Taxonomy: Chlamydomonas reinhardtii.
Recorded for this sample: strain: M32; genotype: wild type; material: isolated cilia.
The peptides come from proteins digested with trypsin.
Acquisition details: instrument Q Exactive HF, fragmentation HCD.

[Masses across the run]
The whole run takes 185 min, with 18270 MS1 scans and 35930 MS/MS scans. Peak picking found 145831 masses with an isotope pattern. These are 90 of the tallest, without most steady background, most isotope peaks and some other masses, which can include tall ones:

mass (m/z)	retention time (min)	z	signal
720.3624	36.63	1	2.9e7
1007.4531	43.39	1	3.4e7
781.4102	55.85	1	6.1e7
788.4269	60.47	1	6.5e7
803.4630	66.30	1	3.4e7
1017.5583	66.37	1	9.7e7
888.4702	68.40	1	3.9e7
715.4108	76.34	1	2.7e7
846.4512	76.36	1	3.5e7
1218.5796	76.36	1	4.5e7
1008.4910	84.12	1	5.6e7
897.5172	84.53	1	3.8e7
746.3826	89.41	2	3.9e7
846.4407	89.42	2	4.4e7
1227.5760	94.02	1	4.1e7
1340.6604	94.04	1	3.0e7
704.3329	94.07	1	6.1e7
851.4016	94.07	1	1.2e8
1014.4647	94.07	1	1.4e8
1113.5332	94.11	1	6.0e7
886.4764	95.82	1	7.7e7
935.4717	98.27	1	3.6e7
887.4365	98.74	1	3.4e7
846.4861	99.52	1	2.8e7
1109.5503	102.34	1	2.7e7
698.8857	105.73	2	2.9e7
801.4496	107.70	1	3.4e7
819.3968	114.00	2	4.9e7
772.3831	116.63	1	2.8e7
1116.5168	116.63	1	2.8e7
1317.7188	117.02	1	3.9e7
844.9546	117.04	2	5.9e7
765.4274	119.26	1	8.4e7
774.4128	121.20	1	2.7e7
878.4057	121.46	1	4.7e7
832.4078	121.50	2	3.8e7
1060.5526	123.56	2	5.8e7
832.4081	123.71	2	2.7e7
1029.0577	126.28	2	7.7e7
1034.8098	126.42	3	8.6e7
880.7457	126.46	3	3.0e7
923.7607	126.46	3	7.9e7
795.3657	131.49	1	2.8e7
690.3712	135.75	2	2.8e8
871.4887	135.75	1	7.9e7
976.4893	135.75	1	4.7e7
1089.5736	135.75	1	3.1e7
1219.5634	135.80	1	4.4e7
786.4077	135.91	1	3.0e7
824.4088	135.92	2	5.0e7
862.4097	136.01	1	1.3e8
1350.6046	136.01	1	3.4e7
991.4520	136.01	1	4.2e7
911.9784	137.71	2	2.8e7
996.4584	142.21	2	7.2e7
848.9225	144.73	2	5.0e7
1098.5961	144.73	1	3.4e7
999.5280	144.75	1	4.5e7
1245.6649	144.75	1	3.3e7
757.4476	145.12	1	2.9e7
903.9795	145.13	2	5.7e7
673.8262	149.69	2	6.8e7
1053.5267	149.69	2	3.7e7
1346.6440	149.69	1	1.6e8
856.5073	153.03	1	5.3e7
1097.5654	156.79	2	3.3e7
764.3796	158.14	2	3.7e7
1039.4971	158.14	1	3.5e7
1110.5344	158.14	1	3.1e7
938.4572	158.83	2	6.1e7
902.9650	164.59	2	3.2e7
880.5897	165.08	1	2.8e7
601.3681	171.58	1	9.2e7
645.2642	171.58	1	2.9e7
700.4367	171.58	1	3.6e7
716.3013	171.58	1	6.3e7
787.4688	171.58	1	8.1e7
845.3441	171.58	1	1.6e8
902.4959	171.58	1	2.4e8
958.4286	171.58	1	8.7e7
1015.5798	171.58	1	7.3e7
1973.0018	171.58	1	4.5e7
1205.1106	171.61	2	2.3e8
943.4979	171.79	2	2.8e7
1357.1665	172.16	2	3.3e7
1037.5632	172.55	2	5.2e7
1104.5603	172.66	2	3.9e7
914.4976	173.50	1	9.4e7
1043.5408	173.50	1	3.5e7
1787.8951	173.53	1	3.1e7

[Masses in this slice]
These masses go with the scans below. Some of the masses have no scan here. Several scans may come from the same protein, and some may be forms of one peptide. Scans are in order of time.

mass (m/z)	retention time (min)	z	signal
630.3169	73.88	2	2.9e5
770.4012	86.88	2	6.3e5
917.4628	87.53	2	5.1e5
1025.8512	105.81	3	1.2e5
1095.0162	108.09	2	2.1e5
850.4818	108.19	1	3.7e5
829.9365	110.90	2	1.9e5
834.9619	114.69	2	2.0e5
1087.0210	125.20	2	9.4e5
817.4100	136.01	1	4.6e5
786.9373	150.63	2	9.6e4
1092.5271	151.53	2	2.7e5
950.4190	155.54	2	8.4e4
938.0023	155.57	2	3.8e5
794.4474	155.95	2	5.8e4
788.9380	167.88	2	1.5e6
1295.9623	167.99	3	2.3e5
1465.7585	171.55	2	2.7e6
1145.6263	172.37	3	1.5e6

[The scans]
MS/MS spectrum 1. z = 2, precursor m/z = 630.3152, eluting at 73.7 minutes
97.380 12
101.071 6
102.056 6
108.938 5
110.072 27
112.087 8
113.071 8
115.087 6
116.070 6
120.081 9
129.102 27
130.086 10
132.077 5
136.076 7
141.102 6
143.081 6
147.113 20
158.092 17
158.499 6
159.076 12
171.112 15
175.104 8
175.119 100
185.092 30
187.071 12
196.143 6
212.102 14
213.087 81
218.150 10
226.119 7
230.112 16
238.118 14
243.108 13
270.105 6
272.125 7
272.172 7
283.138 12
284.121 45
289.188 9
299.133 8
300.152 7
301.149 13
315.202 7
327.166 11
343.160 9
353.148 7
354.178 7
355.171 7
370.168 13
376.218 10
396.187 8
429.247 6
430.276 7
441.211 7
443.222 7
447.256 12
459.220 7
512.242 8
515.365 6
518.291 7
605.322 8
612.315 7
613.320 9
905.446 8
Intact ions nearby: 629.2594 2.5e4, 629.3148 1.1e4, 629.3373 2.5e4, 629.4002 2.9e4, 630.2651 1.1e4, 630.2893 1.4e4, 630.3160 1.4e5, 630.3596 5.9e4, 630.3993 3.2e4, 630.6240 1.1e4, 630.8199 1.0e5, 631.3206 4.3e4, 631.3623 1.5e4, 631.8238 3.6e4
Potential peptides:
1. PDAASAAASAASAAK	confident
From: Ion transport domain-containing protein (CHLRE_09g390578v5, A0A2K3DE40)
Interpreted peaks:
97.380 12 ?
101.071 6 ?
102.056 6 ?
108.938 5 ?
110.072 27 ?
112.087 8 ?
113.071 8 ?
115.087 6 ?
116.070 6 ?
120.081 9 ?
129.102 27 y1-H2O
130.086 10 y1-NH3
132.077 5 ?
136.076 7 ?
141.102 6 ?
143.081 6 ?
147.113 20 y1
158.092 17 ?
158.499 6 ?
159.076 12 ?
171.112 15 ?
175.104 8 ?
175.119 100 ?
185.092 30 a2
187.071 12 ?
196.143 6 ?
212.102 14 int(AAS-H2O)
213.087 81 b2
218.150 10 y2
226.119 7 ?
230.112 16 int(AAS)
238.118 14 ?
243.108 13 ?
270.105 6 ?
272.125 7 ?
272.172 7 ?
283.138 12 ?
284.121 45 b3
289.188 9 y3
299.133 8 ?
300.152 7 ?
301.149 13 int(AASA)
315.202 7 ?
327.166 11 ?
343.160 9 ?
353.148 7 ?
354.178 7 ?
355.171 7 ?
370.168 13 ?
376.218 10 y4
396.187 8 ?
429.247 6 y5-H2O
430.276 7 ?
441.211 7 ?
443.222 7 ?
447.256 12 y5
459.220 7 ?
512.242 8 ?
515.365 6 ?
518.291 7 y6
605.322 8 y7
612.315 7 ?
613.320 9 ?
905.446 8 ?

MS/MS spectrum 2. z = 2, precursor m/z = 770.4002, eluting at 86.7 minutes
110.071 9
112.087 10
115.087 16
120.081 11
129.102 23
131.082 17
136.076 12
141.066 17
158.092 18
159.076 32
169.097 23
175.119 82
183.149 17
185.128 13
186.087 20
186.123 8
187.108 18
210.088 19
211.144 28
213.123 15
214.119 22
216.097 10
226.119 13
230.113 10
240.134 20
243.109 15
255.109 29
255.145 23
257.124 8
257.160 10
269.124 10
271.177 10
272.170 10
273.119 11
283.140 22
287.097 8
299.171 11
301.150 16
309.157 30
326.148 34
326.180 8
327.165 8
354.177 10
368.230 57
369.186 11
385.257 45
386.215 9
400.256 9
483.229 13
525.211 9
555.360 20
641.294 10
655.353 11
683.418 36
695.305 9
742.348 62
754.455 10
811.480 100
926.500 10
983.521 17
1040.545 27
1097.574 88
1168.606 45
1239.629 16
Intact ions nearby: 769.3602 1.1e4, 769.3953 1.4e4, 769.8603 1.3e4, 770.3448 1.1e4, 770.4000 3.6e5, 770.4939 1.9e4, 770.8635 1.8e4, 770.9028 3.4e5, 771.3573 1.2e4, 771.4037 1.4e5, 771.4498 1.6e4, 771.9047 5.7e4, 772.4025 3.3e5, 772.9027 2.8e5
Potential peptides:
1. GGVSAAGGGDGAGAGLPLR	confident
From: Uncharacterized protein (CHLRE_12g485000v5, A8JHR6)
Interpreted peaks:
110.071 9 ?
112.087 10 R-NH3 immonium
115.087 16 ?
120.081 11 ?
129.102 23 ?
131.082 17 int(SA-CO)
136.076 12 ?
141.066 17 int(SA-H2O)
158.092 18 y1-NH3
159.076 32 int(SA)
169.097 23 int(VS-H2O)
175.119 82 y1
183.149 17 int(LP-CO)
185.128 13 ?
186.087 20 int(AGG)
186.123 8 a3
187.108 18 int(VS)
210.088 19 ?
211.144 28 int(LP)
213.123 15 ?
214.119 22 b3
216.097 10 ?
226.119 13 ?
230.113 10 int(SAA)
240.134 20 ?
243.109 15 int(AGGG)
255.109 29 ?
255.145 23 ?
257.124 8 int(AAGG)
257.160 10 ?
269.124 10 ?
271.177 10 y2-NH3
272.170 10 ?
273.119 11 ?
283.140 22 b4-H2O
287.097 8 int(GGGD)
299.171 11 int(GAGL)
301.150 16 b4
309.157 30 ?
326.148 34 ?
326.180 8 ?
327.165 8 ?
354.177 10 b5-H2O
368.230 57 y3-NH3
369.186 11 ?
385.257 45 y3
386.215 9 ?
400.256 9 ?
483.229 13 ?
525.211 9 ?
555.360 20 y5
641.294 10 ?
655.353 11 ?
683.418 36 y7
695.305 9 ?
742.348 62 ?
754.455 10 y8
811.480 100 y9
926.500 10 y10
983.521 17 y11
1040.545 27 y12
1097.574 88 y13
1168.606 45 y14
1239.629 16 y15

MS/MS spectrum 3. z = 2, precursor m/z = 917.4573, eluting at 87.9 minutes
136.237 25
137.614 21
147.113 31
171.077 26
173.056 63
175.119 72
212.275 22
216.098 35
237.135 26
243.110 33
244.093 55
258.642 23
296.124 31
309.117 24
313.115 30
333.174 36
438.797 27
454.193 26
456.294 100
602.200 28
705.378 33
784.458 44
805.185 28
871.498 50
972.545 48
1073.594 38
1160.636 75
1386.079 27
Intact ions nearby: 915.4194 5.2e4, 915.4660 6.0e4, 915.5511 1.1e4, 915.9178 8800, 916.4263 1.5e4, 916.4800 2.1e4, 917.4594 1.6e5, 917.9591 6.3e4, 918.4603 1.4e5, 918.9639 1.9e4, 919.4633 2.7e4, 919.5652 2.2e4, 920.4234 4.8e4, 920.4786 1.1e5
Potential peptides:
1. DGASTNQSTTSTLNPLAR	confident
From: Ion transport domain-containing protein (CHLRE_09g390578v5, A0A2K3DE40)
Interpreted peaks:
136.237 25 ?
137.614 21 ?
147.113 31 ?
171.077 26 ?
173.056 63 b2
175.119 72 y1
212.275 22 ?
216.098 35 a3
237.135 26 ?
243.110 33 int(NQ)
244.093 55 b3
258.642 23 ?
296.124 31 ?
309.117 24 ?
313.115 30 b4-H2O
333.174 36 ?
438.797 27 ?
454.193 26 ?
456.294 100 y4
602.200 28 ?
705.378 33 ?
784.458 44 ?
805.185 28 ?
871.498 50 y8
972.545 48 y9
1073.594 38 y10
1160.636 75 y11
1386.079 27 ?

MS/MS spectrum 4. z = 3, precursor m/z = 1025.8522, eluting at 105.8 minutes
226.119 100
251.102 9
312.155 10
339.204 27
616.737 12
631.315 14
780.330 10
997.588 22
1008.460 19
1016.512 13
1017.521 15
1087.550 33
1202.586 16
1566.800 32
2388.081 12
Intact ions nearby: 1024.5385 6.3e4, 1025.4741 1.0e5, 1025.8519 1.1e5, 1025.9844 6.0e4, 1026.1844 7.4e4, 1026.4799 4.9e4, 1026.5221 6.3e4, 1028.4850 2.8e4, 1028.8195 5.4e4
Potential peptides:
1. FAPQLPSSAAATHSAAPAPVDAGSGAAAAEVQR with an M+1 precursor	possible
From: Cyclic nucleotide-binding domain-containing protein (CHLRE_02g093850v5, A0A2K3E1G8), if the peptide is right
Interpreted peaks:
226.119 100 ?
251.102 9 ?
312.155 10 ?
339.204 27 int(PQL)
616.737 12 ?
631.315 14 b13-H2O++
780.330 10 ?
997.588 22 ?
1008.460 19 ?
1016.512 13 y11
1017.521 15 y22++
1087.550 33 y12
1202.586 16 y13
1566.800 32 y17
2388.081 12 ?

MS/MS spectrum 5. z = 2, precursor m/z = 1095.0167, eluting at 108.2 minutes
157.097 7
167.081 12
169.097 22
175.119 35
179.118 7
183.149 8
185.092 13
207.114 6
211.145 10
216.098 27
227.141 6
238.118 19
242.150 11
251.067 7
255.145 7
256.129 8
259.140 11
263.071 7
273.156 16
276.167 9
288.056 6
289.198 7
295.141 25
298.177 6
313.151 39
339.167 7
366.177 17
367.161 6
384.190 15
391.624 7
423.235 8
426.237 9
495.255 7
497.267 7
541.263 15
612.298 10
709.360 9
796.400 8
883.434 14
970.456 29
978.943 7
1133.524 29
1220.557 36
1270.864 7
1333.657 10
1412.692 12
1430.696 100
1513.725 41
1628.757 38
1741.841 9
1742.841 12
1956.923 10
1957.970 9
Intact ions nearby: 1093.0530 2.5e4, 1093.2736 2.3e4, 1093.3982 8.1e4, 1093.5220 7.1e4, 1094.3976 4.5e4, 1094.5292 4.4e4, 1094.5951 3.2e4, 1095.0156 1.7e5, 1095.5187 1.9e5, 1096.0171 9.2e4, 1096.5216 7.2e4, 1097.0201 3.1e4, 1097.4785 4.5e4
Potential peptides:
1. APSQLDM[Oxidation]PLSYSSSSQAFTR	confident
From: Uncharacterized protein (CHLRE_12g485000v5, A8JHR6)
Interpreted peaks:
157.097 7 int(PS-CO)
167.081 12 int(PS-H2O)
169.097 22 b2
175.119 35 y1
179.118 7 ?
183.149 8 int(PL-CO)
185.092 13 int(PS)
207.114 6 ?
211.145 10 int(PL)
216.098 27 int(SQ)
227.141 6 ?
238.118 19 b3-H2O
242.150 11 int(QL)
251.067 7 ?
255.145 7 ?
256.129 8 b3
259.140 11 y2-NH3
263.071 7 int(DM[Oxidation])
273.156 16 ?
276.167 9 y2
288.056 6 ?
289.198 7 ?
295.141 25 int(PSQ-H2O)
298.177 6 int(PLS)
313.151 39 int(PSQ)
339.167 7 ?
366.177 17 b4-H2O
367.161 6 b4-NH3
384.190 15 b4
391.624 7 ?
423.235 8 y3
426.237 9 int(PSQL)
495.255 7 ?
497.267 7 b5
541.263 15 int(PSQLD)
612.298 10 b6
709.360 9 y6
796.400 8 y7
883.434 14 y8
970.456 29 y9
978.943 7 ?
1133.524 29 y10
1220.557 36 y11
1270.864 7 ?
1333.657 10 y12
1412.692 12 y13-H2O
1430.696 100 y13
1513.725 41 y14-CH4SO
1628.757 38 y15-CH4SO
1741.841 9 y16-CH4SO
1742.841 12 y16-CH4SO isotope
1956.923 10 y18-CH4SO
1957.970 9 ?

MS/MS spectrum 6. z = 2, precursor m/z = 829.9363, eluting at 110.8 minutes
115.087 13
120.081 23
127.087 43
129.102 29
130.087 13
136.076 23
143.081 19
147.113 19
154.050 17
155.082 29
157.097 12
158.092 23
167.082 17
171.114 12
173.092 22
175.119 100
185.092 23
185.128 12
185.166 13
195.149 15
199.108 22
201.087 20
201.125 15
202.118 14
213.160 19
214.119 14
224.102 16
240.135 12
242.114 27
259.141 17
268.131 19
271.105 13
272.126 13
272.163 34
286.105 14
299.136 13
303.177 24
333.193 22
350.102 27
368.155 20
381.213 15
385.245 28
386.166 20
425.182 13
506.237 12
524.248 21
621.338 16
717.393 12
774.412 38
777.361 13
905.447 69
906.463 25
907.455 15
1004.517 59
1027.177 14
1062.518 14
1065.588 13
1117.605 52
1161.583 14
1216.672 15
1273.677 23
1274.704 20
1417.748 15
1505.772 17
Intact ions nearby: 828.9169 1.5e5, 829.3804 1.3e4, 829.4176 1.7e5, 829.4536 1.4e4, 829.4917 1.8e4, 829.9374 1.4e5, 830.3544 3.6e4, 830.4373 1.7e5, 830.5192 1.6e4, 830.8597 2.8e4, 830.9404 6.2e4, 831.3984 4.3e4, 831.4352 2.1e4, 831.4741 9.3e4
Potential peptides:
1. GPSGSGVLVMGGPSSLTR	confident
From: Ion transport domain-containing protein (CHLRE_09g390578v5, A0A2K3DE40)
Interpreted peaks:
115.087 13 ?
120.081 23 ?
127.087 43 a2
129.102 29 int(GV-CO)
130.087 13 ?
136.076 23 ?
143.081 19 ?
147.113 19 ?
154.050 17 ?
155.082 29 b2
157.097 12 int(GV)
158.092 23 y1-NH3
167.082 17 int(PS-H2O)
171.114 12 ?
173.092 22 ?
175.119 100 y1
185.092 23 int(PS)
185.128 12 ?
185.166 13 int(VL-CO)
195.149 15 ?
199.108 22 ?
201.087 20 ?
201.125 15 int(SL)
202.118 14 ?
213.160 19 int(VL)
214.119 14 a3
224.102 16 b3-H2O
240.135 12 ?
242.114 27 b3
259.141 17 y2-NH3
268.131 19 ?
271.105 13 ?
272.126 13 int(PSS)
272.163 34 ?
286.105 14 ?
299.136 13 b4
303.177 24 ?
333.193 22 ?
350.102 27 ?
368.155 20 b5-H2O
381.213 15 ?
385.245 28 ?
386.166 20 b5
425.182 13 b6-H2O
506.237 12 ?
524.248 21 b7-H2O
621.338 16 ?
717.393 12 y7
774.412 38 y8
777.361 13 ?
905.447 69 y9
906.463 25 ?
907.455 15 ?
1004.517 59 y10
1027.177 14 ?
1062.518 14 ?
1065.588 13 ?
1117.605 52 y11
1161.583 14 ?
1216.672 15 y12
1273.677 23 ?
1274.704 20 ?
1417.748 15 y15
1505.772 17 ?

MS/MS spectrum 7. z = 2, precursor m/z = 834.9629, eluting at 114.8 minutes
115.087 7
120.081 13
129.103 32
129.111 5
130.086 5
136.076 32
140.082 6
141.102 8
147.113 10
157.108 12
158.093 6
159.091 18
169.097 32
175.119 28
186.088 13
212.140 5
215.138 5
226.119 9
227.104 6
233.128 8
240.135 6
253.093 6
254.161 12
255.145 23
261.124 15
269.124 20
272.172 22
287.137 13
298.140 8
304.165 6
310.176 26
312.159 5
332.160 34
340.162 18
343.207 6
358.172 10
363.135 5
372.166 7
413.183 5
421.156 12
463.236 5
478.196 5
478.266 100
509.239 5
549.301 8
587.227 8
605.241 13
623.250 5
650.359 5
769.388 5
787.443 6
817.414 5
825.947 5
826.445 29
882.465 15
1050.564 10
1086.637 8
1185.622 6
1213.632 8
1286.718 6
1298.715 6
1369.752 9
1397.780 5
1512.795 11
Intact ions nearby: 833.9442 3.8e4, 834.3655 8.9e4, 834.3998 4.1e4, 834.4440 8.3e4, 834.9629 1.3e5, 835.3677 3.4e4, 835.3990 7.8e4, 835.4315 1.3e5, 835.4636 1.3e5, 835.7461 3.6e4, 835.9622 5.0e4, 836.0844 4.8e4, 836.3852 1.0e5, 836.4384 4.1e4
Potential peptides:
1. RPEAESVLPAYLAPR	confident
From: TIR domain-containing protein (CHLRE_01g054550v5, A0A2K3E8A0)
Interpreted peaks:
115.087 7 ?
120.081 13 ?
129.103 32 ?
129.111 5 a1
130.086 5 ?
136.076 32 Y immonium
140.082 6 ?
141.102 8 ?
147.113 10 ?
157.108 12 y1-H2O
158.093 6 y1-NH3
159.091 18 ?
169.097 32 ?
175.119 28 y1
186.088 13 ?
212.140 5 ?
215.138 5 ?
226.119 9 ?
227.104 6 ?
233.128 8 ?
240.135 6 ?
253.093 6 ?
254.161 12 b2
255.145 23 y2-NH3
261.124 15 ?
269.124 20 ?
272.172 22 y2
287.137 13 ?
298.140 8 int(PEA)
304.165 6 ?
310.176 26 ?
312.159 5 ?
332.160 34 int(PAY)
340.162 18 ?
343.207 6 y3
358.172 10 ?
363.135 5 ?
372.166 7 ?
413.183 5 ?
421.156 12 ?
463.236 5 ?
478.196 5 ?
478.266 100 ?
509.239 5 ?
549.301 8 ?
587.227 8 ?
605.241 13 ?
623.250 5 ?
650.359 5 ?
769.388 5 b7
787.443 6 y7
817.414 5 ?
825.947 5 prec-H2O++
826.445 29 prec-NH3++
882.465 15 b8
1050.564 10 b10
1086.637 8 y10
1185.622 6 a11
1213.632 8 b11
1286.718 6 y12
1298.715 6 ?
1369.752 9 ?
1397.780 5 ?
1512.795 11 y14

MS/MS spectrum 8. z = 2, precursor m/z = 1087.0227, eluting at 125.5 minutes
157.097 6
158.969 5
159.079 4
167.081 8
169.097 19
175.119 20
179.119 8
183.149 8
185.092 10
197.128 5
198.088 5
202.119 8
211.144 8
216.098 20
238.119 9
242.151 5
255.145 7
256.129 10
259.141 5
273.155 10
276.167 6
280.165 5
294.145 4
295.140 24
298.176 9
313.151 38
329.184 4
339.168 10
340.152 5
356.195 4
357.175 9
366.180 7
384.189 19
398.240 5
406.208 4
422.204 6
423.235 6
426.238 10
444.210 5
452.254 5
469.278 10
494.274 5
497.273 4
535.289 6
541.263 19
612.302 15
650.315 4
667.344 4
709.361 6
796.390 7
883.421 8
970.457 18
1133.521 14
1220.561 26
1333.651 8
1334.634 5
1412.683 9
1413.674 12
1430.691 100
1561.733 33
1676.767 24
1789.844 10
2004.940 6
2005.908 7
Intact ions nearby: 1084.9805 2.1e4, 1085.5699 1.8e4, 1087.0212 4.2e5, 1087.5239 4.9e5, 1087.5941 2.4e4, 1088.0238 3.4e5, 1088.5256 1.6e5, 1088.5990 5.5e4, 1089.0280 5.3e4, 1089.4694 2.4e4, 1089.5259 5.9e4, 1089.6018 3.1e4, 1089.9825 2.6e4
Compared with scan 5, the neutral mass is about 15.99 Da lighter. Shared peaks include that scan's y6, y7, y8, y9, y10, y11, y12 and y13.
Potential peptides:
1. APSQLDMPLSYSSSSQAFTR	confident
From: Uncharacterized protein (CHLRE_12g485000v5, A8JHR6)
Interpreted peaks:
157.097 6 int(PS-CO)
158.969 5 ?
159.079 4 ?
167.081 8 int(PS-H2O)
169.097 19 b2
175.119 20 y1
179.119 8 ?
183.149 8 int(PL-CO)
185.092 10 int(PS)
197.128 5 ?
198.088 5 int(SQ-H2O)
202.119 8 ?
211.144 8 int(PL)
216.098 20 int(SQ)
238.119 9 b3-H2O
242.151 5 int(QL)
255.145 7 ?
256.129 10 b3
259.141 5 y2-NH3
273.155 10 ?
276.167 6 y2
280.165 5 int(PLS-H2O)
294.145 4 ?
295.140 24 int(PSQ-H2O)
298.176 9 int(PLS)
313.151 38 int(PSQ)
329.184 4 int(SQL)
339.168 10 ?
340.152 5 ?
356.195 4 a4
357.175 9 int(QLD)
366.180 7 b4-H2O
384.189 19 b4
398.240 5 ?
406.208 4 y3-NH3
422.204 6 ?
423.235 6 y3
426.238 10 int(PSQL)
444.210 5 int(SQLD)
452.254 5 ?
469.278 10 a5
494.274 5 y4
497.273 4 b5
535.289 6 ?
541.263 19 int(PSQLD)
612.302 15 b6
650.315 4 ?
667.344 4 ?
709.361 6 y6
796.390 7 y7
883.421 8 y8
970.457 18 y9
1133.521 14 y10
1220.561 26 y11
1333.651 8 y12
1334.634 5 ?
1412.683 9 y13-H2O
1413.674 12 y13-NH3
1430.691 100 y13
1561.733 33 y14
1676.767 24 y15
1789.844 10 y16
2004.940 6 y18
2005.908 7 ?

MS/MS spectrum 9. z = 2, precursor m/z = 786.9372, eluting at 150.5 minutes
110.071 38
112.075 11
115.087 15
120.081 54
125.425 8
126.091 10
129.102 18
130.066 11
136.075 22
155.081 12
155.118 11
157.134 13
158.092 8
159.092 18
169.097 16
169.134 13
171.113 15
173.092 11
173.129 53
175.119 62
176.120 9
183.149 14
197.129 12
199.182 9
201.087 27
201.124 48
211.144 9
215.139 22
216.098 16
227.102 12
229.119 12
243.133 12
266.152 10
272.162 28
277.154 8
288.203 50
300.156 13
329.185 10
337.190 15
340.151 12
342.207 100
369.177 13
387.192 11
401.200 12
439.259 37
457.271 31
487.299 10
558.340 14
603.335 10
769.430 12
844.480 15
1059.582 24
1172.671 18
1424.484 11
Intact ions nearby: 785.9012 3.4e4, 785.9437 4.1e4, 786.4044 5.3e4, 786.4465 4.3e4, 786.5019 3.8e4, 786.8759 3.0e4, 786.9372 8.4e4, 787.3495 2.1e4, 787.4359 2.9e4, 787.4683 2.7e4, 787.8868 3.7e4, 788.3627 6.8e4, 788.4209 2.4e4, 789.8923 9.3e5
Potential peptides:
1. SLAELTNLQSLDLR	confident
From: Cyclic nucleotide-binding domain-containing protein (CHLRE_02g093850v5, A0A2K3E1G8)
Interpreted peaks:
110.071 38 ?
112.075 11 ?
115.087 15 ?
120.081 54 ?
125.425 8 ?
126.091 10 ?
129.102 18 ?
130.066 11 ?
136.075 22 ?
155.081 12 ?
155.118 11 ?
157.134 13 ?
158.092 8 y1-NH3
159.092 18 ?
169.097 16 ?
169.134 13 ?
171.113 15 ?
173.092 11 ?
173.129 53 a2
175.119 62 y1
176.120 9 ?
183.149 14 ?
197.129 12 ?
199.182 9 ?
201.087 27 ?
201.124 48 b2
211.144 9 ?
215.139 22 ?
216.098 16 ?
227.102 12 ?
229.119 12 ?
243.133 12 ?
266.152 10 ?
272.162 28 b3
277.154 8 ?
288.203 50 y2
300.156 13 ?
329.185 10 int(LTN)
337.190 15 ?
340.151 12 ?
342.207 100 ?
369.177 13 ?
387.192 11 ?
401.200 12 b4
439.259 37 ?
457.271 31 ?
487.299 10 ?
558.340 14 ?
603.335 10 ?
769.430 12 ?
844.480 15 y7
1059.582 24 y9
1172.671 18 y10
1424.484 11 ?

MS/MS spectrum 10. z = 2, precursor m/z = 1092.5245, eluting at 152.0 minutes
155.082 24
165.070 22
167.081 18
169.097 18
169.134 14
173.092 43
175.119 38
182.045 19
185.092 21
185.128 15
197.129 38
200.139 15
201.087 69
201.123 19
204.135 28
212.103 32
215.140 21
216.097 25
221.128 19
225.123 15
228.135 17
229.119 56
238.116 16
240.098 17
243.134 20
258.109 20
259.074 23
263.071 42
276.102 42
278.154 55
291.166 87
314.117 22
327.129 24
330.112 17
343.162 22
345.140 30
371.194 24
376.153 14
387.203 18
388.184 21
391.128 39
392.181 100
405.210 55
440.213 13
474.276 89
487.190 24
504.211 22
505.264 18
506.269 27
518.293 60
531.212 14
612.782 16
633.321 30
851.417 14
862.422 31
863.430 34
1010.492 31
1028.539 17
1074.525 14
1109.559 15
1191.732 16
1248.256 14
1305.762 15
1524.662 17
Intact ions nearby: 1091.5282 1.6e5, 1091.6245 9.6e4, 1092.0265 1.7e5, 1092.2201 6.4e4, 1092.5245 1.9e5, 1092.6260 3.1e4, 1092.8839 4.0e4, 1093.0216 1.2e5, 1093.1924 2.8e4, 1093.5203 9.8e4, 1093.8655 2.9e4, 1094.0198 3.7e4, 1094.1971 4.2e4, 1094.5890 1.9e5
Potential peptides:
1. AELDM[Oxidation]QLEQVFGTADLNSGK with an M+2 precursor	likely
2. AELDM[Oxidation]Q[Deamidated]LEQVFGTADLNSGK with an M+1 precursor	unlikely
3. AELDM[Oxidation]QLEQ[Deamidated]VFGTADLNSGK with an M+1 precursor	unlikely
The 1 Da shift has two readings: isotope or deamidation.
From: Outer dynein arm-docking complex protein DC3 (ODA14, Q7Y0H2)
Interpreted peaks (top candidate):
155.082 24 ?
165.070 22 ?
167.081 18 ?
169.097 18 ?
169.134 14 ?
173.092 43 a2
175.119 38 ?
182.045 19 ?
185.092 21 ?
185.128 15 ?
197.129 38 ?
200.139 15 ?
201.087 69 b2
201.123 19 ?
204.135 28 y2
212.103 32 ?
215.140 21 ?
216.097 25 ?
221.128 19 ?
225.123 15 ?
228.135 17 ?
229.119 56 ?
238.116 16 ?
240.098 17 ?
243.134 20 ?
258.109 20 ?
259.074 23 ?
263.071 42 ?
276.102 42 ?
278.154 55 ?
291.166 87 y3
314.117 22 ?
327.129 24 ?
330.112 17 ?
343.162 22 int(DLN)
345.140 30 int(GTAD)
371.194 24 int(QLE)
376.153 14 int(LDM[Oxidation])
387.203 18 y4-H2O
388.184 21 y4-NH3
391.128 39 int(DM[Oxidation]Q)
392.181 100 ?
405.210 55 y4
440.213 13 ?
474.276 89 ?
487.190 24 ?
504.211 22 int(LDM[Oxidation]Q)
505.264 18 ?
506.269 27 ?
518.293 60 y5
531.212 14 ?
612.782 16 ?
633.321 30 y6
851.417 14 ?
862.422 31 y9
863.430 34 y9 isotope
1010.492 31 ?
1028.539 17 ?
1074.525 14 ?
1109.559 15 ?
1191.732 16 ?
1248.256 14 ?
1305.762 15 ?
1524.662 17 ?

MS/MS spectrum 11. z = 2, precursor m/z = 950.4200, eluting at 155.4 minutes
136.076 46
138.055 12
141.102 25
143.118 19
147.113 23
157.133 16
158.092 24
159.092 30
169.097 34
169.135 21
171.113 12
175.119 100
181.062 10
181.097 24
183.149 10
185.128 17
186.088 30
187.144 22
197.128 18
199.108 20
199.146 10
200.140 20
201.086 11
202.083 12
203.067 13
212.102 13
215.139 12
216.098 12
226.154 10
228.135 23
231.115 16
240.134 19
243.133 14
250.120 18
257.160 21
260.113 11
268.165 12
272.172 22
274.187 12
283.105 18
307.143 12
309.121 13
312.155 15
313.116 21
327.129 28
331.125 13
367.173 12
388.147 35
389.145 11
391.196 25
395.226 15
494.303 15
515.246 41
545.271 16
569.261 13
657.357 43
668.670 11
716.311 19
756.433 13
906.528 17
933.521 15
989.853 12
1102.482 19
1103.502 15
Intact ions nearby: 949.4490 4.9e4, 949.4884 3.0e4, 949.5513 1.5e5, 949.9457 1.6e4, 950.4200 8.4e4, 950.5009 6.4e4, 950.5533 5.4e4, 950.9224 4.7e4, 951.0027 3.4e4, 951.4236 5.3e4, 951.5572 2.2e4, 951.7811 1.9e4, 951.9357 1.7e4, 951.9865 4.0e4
Potential peptides:
1. DSQGVPVDPASMFDFC[Carbamidomethyl]K	probable
From: Ion transport domain-containing protein (CHLRE_09g390578v5, A0A2K3DE40)
Interpreted peaks:
136.076 46 ?
138.055 12 ?
141.102 25 ?
143.118 19 ?
147.113 23 y1
157.133 16 ?
158.092 24 ?
159.092 30 ?
169.097 34 ?
169.135 21 ?
171.113 12 ?
175.119 100 ?
181.062 10 ?
181.097 24 ?
183.149 10 ?
185.128 17 ?
186.088 30 ?
187.144 22 ?
197.128 18 ?
199.108 20 ?
199.146 10 ?
200.140 20 ?
201.086 11 ?
202.083 12 ?
203.067 13 b2
212.102 13 ?
215.139 12 ?
216.098 12 ?
226.154 10 ?
228.135 23 ?
231.115 16 ?
240.134 19 ?
243.133 14 ?
250.120 18 ?
257.160 21 ?
260.113 11 ?
268.165 12 ?
272.172 22 ?
274.187 12 ?
283.105 18 ?
307.143 12 y2
309.121 13 ?
312.155 15 ?
313.116 21 b3-H2O
327.129 28 ?
331.125 13 b3
367.173 12 ?
388.147 35 b4
389.145 11 ?
391.196 25 ?
395.226 15 ?
494.303 15 ?
515.246 41 ?
545.271 16 ?
569.261 13 ?
657.357 43 ?
668.670 11 ?
716.311 19 y5
756.433 13 ?
906.528 17 ?
933.521 15 ?
989.853 12 ?
1102.482 19 y9
1103.502 15 ?

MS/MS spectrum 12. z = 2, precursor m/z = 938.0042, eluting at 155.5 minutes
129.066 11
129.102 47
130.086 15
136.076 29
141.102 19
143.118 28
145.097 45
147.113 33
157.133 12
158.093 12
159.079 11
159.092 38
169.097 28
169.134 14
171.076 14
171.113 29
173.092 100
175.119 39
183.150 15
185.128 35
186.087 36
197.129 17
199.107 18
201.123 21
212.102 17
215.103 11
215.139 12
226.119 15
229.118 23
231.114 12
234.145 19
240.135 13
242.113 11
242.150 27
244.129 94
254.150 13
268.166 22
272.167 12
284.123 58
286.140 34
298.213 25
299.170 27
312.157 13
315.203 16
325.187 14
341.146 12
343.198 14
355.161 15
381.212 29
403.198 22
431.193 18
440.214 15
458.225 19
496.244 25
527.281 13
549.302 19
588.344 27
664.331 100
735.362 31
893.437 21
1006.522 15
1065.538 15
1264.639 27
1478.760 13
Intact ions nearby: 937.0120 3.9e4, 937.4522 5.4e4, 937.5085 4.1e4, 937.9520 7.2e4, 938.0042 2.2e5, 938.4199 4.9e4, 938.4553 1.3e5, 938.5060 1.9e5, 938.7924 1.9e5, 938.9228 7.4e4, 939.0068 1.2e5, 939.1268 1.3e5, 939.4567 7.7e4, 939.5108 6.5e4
Potential peptides:
1. TAAVDLGQLIGTAPADFSK	confident
From: TIR domain-containing protein (CHLRE_01g054550v5, A0A2K3E8A0)
Interpreted peaks:
129.066 11 ?
129.102 47 y1-H2O
130.086 15 y1-NH3
136.076 29 ?
141.102 19 ?
143.118 28 ?
145.097 45 a2
147.113 33 y1
157.133 12 ?
158.093 12 ?
159.079 11 ?
159.092 38 ?
169.097 28 ?
169.134 14 ?
171.076 14 ?
171.113 29 ?
173.092 100 b2
175.119 39 ?
183.150 15 ?
185.128 35 ?
186.087 36 ?
197.129 17 ?
199.107 18 ?
201.123 21 ?
212.102 17 ?
215.103 11 ?
215.139 12 ?
226.119 15 b3-H2O
229.118 23 ?
231.114 12 ?
234.145 19 y2
240.135 13 int(APA)
242.113 11 ?
242.150 27 int(AAV)
244.129 94 b3
254.150 13 ?
268.166 22 ?
272.167 12 ?
284.123 58 int(PAD)
286.140 34 int(AVD)
298.213 25 ?
299.170 27 int(LGQ)
312.157 13 ?
315.203 16 a4
325.187 14 b4-H2O
341.146 12 ?
343.198 14 b4
355.161 15 int(APAD)
381.212 29 y3
403.198 22 ?
431.193 18 int(PADF)
440.214 15 b5-H2O
458.225 19 b5
496.244 25 y4
527.281 13 ?
549.302 19 ?
588.344 27 ?
664.331 100 y6
735.362 31 y7
893.437 21 y9
1006.522 15 y10
1065.538 15 ?
1264.639 27 ?
1478.760 13 ?

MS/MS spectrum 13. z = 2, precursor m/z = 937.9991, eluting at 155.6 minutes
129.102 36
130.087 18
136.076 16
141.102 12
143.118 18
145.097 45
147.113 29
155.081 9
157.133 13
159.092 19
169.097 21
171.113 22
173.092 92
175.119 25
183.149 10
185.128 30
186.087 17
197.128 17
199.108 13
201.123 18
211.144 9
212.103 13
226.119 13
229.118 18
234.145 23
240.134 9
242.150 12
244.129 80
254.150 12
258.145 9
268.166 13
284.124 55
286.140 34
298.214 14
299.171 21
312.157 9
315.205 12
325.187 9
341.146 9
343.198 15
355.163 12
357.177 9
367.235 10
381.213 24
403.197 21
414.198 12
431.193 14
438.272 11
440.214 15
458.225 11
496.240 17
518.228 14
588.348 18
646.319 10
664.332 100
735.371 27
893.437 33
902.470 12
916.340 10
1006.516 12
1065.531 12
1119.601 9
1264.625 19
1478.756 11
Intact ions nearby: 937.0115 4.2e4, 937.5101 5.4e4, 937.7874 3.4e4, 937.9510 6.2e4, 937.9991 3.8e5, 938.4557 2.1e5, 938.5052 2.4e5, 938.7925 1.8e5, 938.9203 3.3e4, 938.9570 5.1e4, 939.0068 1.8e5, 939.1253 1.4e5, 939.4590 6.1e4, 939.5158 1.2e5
Same precursor as scan 12 and at about the same time. Recurring here: scan 12's y1, y2, y3, y4, y6, y7, y9 and y10.
Potential peptides:
1. TAAVDLGQLIGTAPADFSK	confident
From: TIR domain-containing protein (CHLRE_01g054550v5, A0A2K3E8A0)
Interpreted peaks:
129.102 36 y1-H2O
130.087 18 y1-NH3
136.076 16 ?
141.102 12 int(AP-CO)
143.118 18 int(AV-CO)
145.097 45 a2
147.113 29 y1
155.081 9 b2-H2O
157.133 13 ?
159.092 19 ?
169.097 21 int(AP)
171.113 22 int(AV)
173.092 92 b2
175.119 25 ?
183.149 10 ?
185.128 30 ?
186.087 17 int(GQ)
197.128 17 ?
199.108 13 ?
201.123 18 int(DL-CO)
211.144 9 ?
212.103 13 ?
226.119 13 b3-H2O
229.118 18 int(DL)
234.145 23 y2
240.134 9 int(APA)
242.150 12 int(QL)
244.129 80 b3
254.150 12 ?
258.145 9 ?
268.166 13 ?
284.124 55 int(PAD)
286.140 34 int(AVD)
298.214 14 ?
299.171 21 int(LGQ)
312.157 9 ?
315.205 12 a4
325.187 9 b4-H2O
341.146 9 ?
343.198 15 b4
355.163 12 int(APAD)
357.177 9 int(AAVD)
367.235 10 ?
381.213 24 y3
403.197 21 ?
414.198 12 int(DLGQ)
431.193 14 int(PADF)
438.272 11 ?
440.214 15 b5-H2O
458.225 11 b5
496.240 17 y4
518.228 14 int(PADFS)
588.348 18 ?
646.319 10 y6-H2O
664.332 100 y6
735.371 27 y7
893.437 33 y9
902.470 12 ?
916.340 10 ?
1006.516 12 y10
1065.531 12 ?
1119.601 9 y11
1264.625 19 ?
1478.756 11 ?

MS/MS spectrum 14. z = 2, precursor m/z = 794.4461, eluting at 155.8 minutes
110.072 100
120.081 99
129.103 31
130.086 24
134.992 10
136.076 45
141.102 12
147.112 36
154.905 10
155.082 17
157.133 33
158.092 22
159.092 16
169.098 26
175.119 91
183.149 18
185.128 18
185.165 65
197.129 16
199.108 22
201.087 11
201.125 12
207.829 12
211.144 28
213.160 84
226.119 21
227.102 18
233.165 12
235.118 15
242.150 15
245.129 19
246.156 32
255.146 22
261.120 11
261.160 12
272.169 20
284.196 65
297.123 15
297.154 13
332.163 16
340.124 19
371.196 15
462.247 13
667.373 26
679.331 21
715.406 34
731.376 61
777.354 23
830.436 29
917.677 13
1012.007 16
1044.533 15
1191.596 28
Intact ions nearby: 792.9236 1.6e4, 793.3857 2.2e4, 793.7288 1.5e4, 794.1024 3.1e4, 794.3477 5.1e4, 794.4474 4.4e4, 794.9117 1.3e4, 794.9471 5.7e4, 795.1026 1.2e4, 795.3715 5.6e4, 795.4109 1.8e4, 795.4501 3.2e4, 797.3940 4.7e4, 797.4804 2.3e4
Potential peptides:
1. VIALFDVDGTLTAPR	confident
From: Phosphomannomutase (CHLRE_14g626900v5, A0A2K3CYC9)
Interpreted peaks:
110.072 100 ?
120.081 99 F immonium
129.103 31 ?
130.086 24 ?
134.992 10 ?
136.076 45 ?
141.102 12 ?
147.112 36 ?
154.905 10 ?
155.082 17 ?
157.133 33 ?
158.092 22 y1-NH3
159.092 16 ?
169.098 26 ?
175.119 91 y1
183.149 18 ?
185.128 18 ?
185.165 65 a2
197.129 16 ?
199.108 22 ?
201.087 11 ?
201.125 12 ?
207.829 12 ?
211.144 28 ?
213.160 84 b2
226.119 21 ?
227.102 18 ?
233.165 12 ?
235.118 15 ?
242.150 15 ?
245.129 19 ?
246.156 32 ?
255.146 22 y2-NH3
261.120 11 ?
261.160 12 ?
272.169 20 y2
284.196 65 b3
297.123 15 ?
297.154 13 ?
332.163 16 ?
340.124 19 ?
371.196 15 ?
462.247 13 ?
667.373 26 ?
679.331 21 ?
715.406 34 y7
731.376 61 ?
777.354 23 ?
830.436 29 y8
917.677 13 ?
1012.007 16 ?
1044.533 15 y10
1191.596 28 y11

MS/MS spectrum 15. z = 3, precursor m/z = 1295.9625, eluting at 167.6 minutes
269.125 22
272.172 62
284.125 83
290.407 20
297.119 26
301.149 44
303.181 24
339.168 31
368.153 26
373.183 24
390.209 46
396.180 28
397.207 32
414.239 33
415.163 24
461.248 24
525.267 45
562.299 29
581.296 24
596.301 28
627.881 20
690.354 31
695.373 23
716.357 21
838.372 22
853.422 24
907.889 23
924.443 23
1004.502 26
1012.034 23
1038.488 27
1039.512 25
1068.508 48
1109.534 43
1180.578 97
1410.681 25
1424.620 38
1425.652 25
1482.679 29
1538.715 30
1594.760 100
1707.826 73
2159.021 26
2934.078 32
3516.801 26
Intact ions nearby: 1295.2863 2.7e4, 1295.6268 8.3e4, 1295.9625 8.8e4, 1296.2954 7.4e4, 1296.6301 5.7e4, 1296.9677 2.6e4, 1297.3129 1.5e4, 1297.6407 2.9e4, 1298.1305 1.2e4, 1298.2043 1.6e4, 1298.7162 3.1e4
Potential peptides:
1. GKDTLTYM[Oxidation]AAPEGMPLEGQAVLGLEDAANAYQTASQR with an M+2 precursor	probable
From: Uncharacterized protein (CHLRE_12g485000v5, A8JHR6)
Interpreted peaks:
269.125 22 ?
272.172 62 ?
284.125 83 b3-NH3
290.407 20 ?
297.119 26 ?
301.149 44 b3
303.181 24 y2
339.168 31 ?
368.153 26 ?
373.183 24 y3-NH3
390.209 46 y3
396.180 28 ?
397.207 32 int(PLEG)
414.239 33 ?
415.163 24 int(PEGM)
461.248 24 y4
525.267 45 int(PLEGQ)
562.299 29 y5
581.296 24 ?
596.301 28 int(PLEGQA)
627.881 20 ?
690.354 31 y6
695.373 23 ?
716.357 21 ?
838.372 22 ?
853.422 24 y7
907.889 23 ?
924.443 23 y8
1004.502 26 b10-CH4SO
1012.034 23 ?
1038.488 27 y9
1039.512 25 ?
1068.508 48 b10
1109.534 43 y10
1180.578 97 y11
1410.681 25 ?
1424.620 38 y13
1425.652 25 ?
1482.679 29 b14
1538.715 30 ?
1594.760 100 y15
1707.826 73 y16
2159.021 26 b21-H2O
2934.078 32 ?
3516.801 26 ?

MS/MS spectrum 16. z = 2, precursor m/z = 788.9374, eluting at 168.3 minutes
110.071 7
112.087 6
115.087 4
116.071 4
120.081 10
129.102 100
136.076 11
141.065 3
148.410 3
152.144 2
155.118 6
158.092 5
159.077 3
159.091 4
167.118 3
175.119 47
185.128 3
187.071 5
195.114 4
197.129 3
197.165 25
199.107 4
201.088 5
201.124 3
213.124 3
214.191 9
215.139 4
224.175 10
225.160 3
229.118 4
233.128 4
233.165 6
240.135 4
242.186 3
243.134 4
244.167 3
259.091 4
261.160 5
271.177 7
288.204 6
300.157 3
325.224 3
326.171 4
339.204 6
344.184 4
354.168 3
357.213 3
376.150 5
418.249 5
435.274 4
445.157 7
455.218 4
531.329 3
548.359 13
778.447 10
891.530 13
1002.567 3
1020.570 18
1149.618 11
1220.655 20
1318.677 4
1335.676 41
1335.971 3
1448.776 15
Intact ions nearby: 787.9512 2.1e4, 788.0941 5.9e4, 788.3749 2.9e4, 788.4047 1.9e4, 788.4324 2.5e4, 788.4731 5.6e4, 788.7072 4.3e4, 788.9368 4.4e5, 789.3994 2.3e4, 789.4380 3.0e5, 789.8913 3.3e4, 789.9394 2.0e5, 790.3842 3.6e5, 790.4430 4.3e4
Potential peptides:
1. KIDAEELTELFLR	confident
From: Outer dynein arm-docking complex protein DC3 (ODA14, Q7Y0H2)
Interpreted peaks:
110.071 7 ?
112.087 6 R-NH3 immonium
115.087 4 ?
116.071 4 ?
120.081 10 F immonium
129.102 100 ?
136.076 11 ?
141.065 3 ?
148.410 3 ?
152.144 2 ?
155.118 6 ?
158.092 5 y1-NH3
159.077 3 int(DA-CO)
159.091 4 ?
167.118 3 ?
175.119 47 y1
185.128 3 ?
187.071 5 int(DA)
195.114 4 ?
197.129 3 int(LT-H2O)
197.165 25 ?
199.107 4 ?
201.088 5 int(AE)
201.124 3 int(ID-CO)
213.124 3 ?
214.191 9 a2
215.139 4 int(LT)
224.175 10 b2-H2O
225.160 3 b2-NH3
229.118 4 int(ID)
233.128 4 ?
233.165 6 int(LF-CO)
240.135 4 ?
242.186 3 b2
243.134 4 int(EL)
244.167 3 ?
259.091 4 int(EE)
261.160 5 int(LF)
271.177 7 y2-NH3
288.204 6 y2
300.157 3 int(IDA)
325.224 3 ?
326.171 4 int(ELT-H2O)
339.204 6 b3-H2O
344.184 4 int(ELT)
354.168 3 ?
357.213 3 b3
376.150 5 ?
418.249 5 y3-NH3
435.274 4 y3
445.157 7 int(DAEE)
455.218 4 ?
531.329 3 y4-NH3
548.359 13 y4
778.447 10 y6
891.530 13 y7
1002.567 3 y8-H2O
1020.570 18 y8
1149.618 11 y9
1220.655 20 y10
1318.677 4 ?
1335.676 41 y11
1335.971 3 ?
1448.776 15 y12

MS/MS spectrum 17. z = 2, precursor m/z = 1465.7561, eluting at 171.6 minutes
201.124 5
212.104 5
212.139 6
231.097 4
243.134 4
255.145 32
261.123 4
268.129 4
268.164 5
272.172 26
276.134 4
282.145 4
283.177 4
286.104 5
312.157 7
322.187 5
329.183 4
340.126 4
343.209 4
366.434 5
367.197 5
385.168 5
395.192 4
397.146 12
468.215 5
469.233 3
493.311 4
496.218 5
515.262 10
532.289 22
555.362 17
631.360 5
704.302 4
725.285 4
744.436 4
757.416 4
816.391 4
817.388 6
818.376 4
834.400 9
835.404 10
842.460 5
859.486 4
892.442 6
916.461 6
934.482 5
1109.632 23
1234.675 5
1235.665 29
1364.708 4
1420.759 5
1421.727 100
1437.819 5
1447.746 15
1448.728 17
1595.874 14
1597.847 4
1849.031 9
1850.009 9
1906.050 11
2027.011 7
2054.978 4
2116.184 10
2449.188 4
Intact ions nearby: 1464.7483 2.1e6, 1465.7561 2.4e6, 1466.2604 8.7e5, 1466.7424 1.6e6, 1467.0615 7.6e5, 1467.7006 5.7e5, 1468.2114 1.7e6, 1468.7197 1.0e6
Potential peptides:
1. QGGGGGVDDAPLGPGVGTGGTIPAAISDVLAPR with an M+1 precursor	likely
2. Q[Deamidated]GGGGGVDDAPLGPGVGTGGTIPAAISDVLAPR	unlikely
The 1 Da shift has two readings: isotope or deamidation.
From: Ion transport domain-containing protein (CHLRE_09g390578v5, A0A2K3DE40)
Interpreted peaks (top candidate):
201.124 5 ?
212.104 5 int(GPG)
212.139 6 ?
231.097 4 ?
243.134 4 ?
255.145 32 y2-NH3
261.123 4 ?
268.129 4 ?
268.164 5 int(PLG)
272.172 26 y2
276.134 4 ?
282.145 4 ?
283.177 4 ?
286.104 5 ?
312.157 7 ?
322.187 5 ?
329.183 4 int(GGTI)
340.126 4 b5-NH3
343.209 4 y3
366.434 5 ?
367.197 5 ?
385.168 5 ?
395.192 4 ?
397.146 12 b6-NH3
468.215 5 ?
469.233 3 ?
493.311 4 ?
496.218 5 b7-NH3
515.262 10 ?
532.289 22 ?
555.362 17 y5
631.360 5 ?
704.302 4 ?
725.285 4 b9-H2O
744.436 4 ?
757.416 4 y7
816.391 4 ?
817.388 6 ?
818.376 4 ?
834.400 9 ?
835.404 10 ?
842.460 5 ?
859.486 4 ?
892.442 6 ?
916.461 6 ?
934.482 5 ?
1109.632 23 y11
1234.675 5 ?
1235.665 29 ?
1364.708 4 ?
1420.759 5 ?
1421.727 100 ?
1437.819 5 y15
1447.746 15 ?
1448.728 17 ?
1595.874 14 y17
1597.847 4 ?
1849.031 9 y20
1850.009 9 ?
1906.050 11 y21
2027.011 7 ?
2054.978 4 ?
2116.184 10 y23
2449.188 4 ?

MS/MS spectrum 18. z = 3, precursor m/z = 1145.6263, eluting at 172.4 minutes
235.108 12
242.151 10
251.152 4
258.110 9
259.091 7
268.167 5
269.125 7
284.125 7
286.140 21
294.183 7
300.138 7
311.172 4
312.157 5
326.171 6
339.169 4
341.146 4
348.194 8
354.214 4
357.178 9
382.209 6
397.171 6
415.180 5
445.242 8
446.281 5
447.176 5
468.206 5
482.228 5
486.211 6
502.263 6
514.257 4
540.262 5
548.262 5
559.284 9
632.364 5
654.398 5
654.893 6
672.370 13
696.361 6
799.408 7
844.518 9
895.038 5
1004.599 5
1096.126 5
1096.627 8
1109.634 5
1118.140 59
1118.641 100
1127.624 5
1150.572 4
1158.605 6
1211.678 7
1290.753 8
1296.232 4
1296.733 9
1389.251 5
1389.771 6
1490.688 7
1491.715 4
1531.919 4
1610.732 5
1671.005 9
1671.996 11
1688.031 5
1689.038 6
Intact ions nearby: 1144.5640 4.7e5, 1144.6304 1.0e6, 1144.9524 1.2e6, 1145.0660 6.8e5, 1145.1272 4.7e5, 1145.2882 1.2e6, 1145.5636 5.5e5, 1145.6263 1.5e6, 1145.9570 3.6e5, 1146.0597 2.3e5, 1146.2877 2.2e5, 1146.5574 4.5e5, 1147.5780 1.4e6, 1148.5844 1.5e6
Potential peptides:
1. VEGLDAAAN[Deamidated]GIADPMAFTPVLAPVAVLRPETVAR with an M+2 precursor	possible
2. VEGLDAAANGIADPMAFTPVLAPVAVLRPETVAR with an M+3 precursor	unlikely
The 1 Da shift has two readings: isotope or deamidation.
From: Uncharacterized protein (CHLRE_12g485000v5, A8JHR6)
Interpreted peaks (top candidate):
235.108 12 ?
242.151 10 int(GIA)
251.152 4 ?
258.110 9 int(DAA)
259.091 7 ?
268.167 5 int(APV)
269.125 7 ?
284.125 7 int(ADP)
286.140 21 b3
294.183 7 ?
300.138 7 int(PMA)
311.172 4 ?
312.157 5 ?
326.171 6 ?
339.169 4 ?
341.146 4 ?
348.194 8 ?
354.214 4 ?
357.178 9 int(GLDA)
382.209 6 ?
397.171 6 ?
415.180 5 ?
445.242 8 ?
446.281 5 ?
447.176 5 ?
468.206 5 ?
482.228 5 ?
486.211 6 ?
502.263 6 ?
514.257 4 b5
540.262 5 ?
548.262 5 ?
559.284 9 ?
632.364 5 ?
654.398 5 y12++
654.893 6 ?
672.370 13 y6
696.361 6 ?
799.408 7 ?
844.518 9 y16++
895.038 5 y17++
1004.599 5 ?
1096.126 5 ?
1096.627 8 ?
1109.634 5 y21-NH3++
1118.140 59 y21++
1118.641 100 y21++ isotope
1127.624 5 ?
1150.572 4 ?
1158.605 6 ?
1211.678 7 ?
1290.753 8 y12-NH3
1296.232 4 y25++
1296.733 9 y25++ isotope
1389.251 5 y27++
1389.771 6 ?
1490.688 7 ?
1491.715 4 ?
1531.919 4 ?
1610.732 5 ?
1671.005 9 y16-NH3
1671.996 11 y16-NH3 isotope
1688.031 5 y16
1689.038 6 y16 isotope

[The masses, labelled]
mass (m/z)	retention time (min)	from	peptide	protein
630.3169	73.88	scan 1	PDAASAAASAASAAK	Ion transport domain-containing protein (A0A2K3DE40)
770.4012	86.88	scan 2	GGVSAAGGGDGAGAGLPLR	Uncharacterized protein (A8JHR6)
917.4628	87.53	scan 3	DGASTNQSTTSTLNPLAR	Ion transport domain-containing protein (A0A2K3DE40)
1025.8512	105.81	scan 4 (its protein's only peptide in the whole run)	FAPQLPSSAAATHSAAPAPVDAGSGAAAAEVQR with an M+1 precursor (uncertain)	Cyclic nucleotide-binding domain-containing protein (A0A2K3E1G8), if the peptide is right (rests on one peptide)
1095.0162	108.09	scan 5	APSQLDM[Oxidation]PLSYSSSSQAFTR	Uncharacterized protein (A8JHR6)
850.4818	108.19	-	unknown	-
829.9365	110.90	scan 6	GPSGSGVLVMGGPSSLTR	Ion transport domain-containing protein (A0A2K3DE40)
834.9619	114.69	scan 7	RPEAESVLPAYLAPR	TIR domain-containing protein (A0A2K3E8A0)
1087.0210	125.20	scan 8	APSQLDMPLSYSSSSQAFTR	Uncharacterized protein (A8JHR6)
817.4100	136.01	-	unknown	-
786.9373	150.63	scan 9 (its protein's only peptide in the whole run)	SLAELTNLQSLDLR	Cyclic nucleotide-binding domain-containing protein (A0A2K3E1G8) (rests on one peptide)
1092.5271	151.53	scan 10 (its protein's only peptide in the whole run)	AELDM[Oxidation]QLEQVFGTADLNSGK with an M+2 precursor (uncertain)	ODA14 (rests on one peptide)
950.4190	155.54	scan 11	DSQGVPVDPASMFDFC[Carbamidomethyl]K	Ion transport domain-containing protein (A0A2K3DE40)
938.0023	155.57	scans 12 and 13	TAAVDLGQLIGTAPADFSK	TIR domain-containing protein (A0A2K3E8A0)
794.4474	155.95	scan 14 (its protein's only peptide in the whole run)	VIALFDVDGTLTAPR	Phosphomannomutase (A0A2K3CYC9) (rests on one peptide)
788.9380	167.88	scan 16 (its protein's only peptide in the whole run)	KIDAEELTELFLR	ODA14 (rests on one peptide)
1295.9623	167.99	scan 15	GKDTLTYM[Oxidation]AAPEGMPLEGQAVLGLEDAANAYQTASQR with an M+2 precursor	Uncharacterized protein (A8JHR6)
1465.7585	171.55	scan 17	QGGGGGVDDAPLGPGVGTGGTIPAAISDVLAPR with an M+1 precursor (uncertain)	Ion transport domain-containing protein (A0A2K3DE40)
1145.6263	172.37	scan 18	VEGLDAAAN[Deamidated]GIADPMAFTPVLAPVAVLRPETVAR with an M+2 precursor (uncertain)	Uncharacterized protein (A8JHR6)

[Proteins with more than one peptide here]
- Scans 1, 3, 6, 11 and 17: 5 peptides of Ion transport domain-containing protein (CHLRE_09g390578v5, A0A2K3DE40). These scans cover residues 57-73, 444-476, 966-980, 1100-1117 and 1374-1391 of its 1404 residues.
- Scans 2, 5, 8, 15 and 18: 4 peptides of Uncharacterized protein (CHLRE_12g485000v5, A8JHR6). These scans cover residues 160-230, 377-395 and 424-443 of its 471 residues.
- Scans 7, 12 and 13: 2 peptides of TIR domain-containing protein (CHLRE_01g054550v5, A0A2K3E8A0). These scans cover residues 316-334 and 370-384 of its 950 residues.
- Scans 10 and 16: 2 peptides of Outer dynein arm-docking complex protein DC3 (ODA14, Q7Y0H2). These scans cover residues 33-45 and 127-146 of its 184 residues.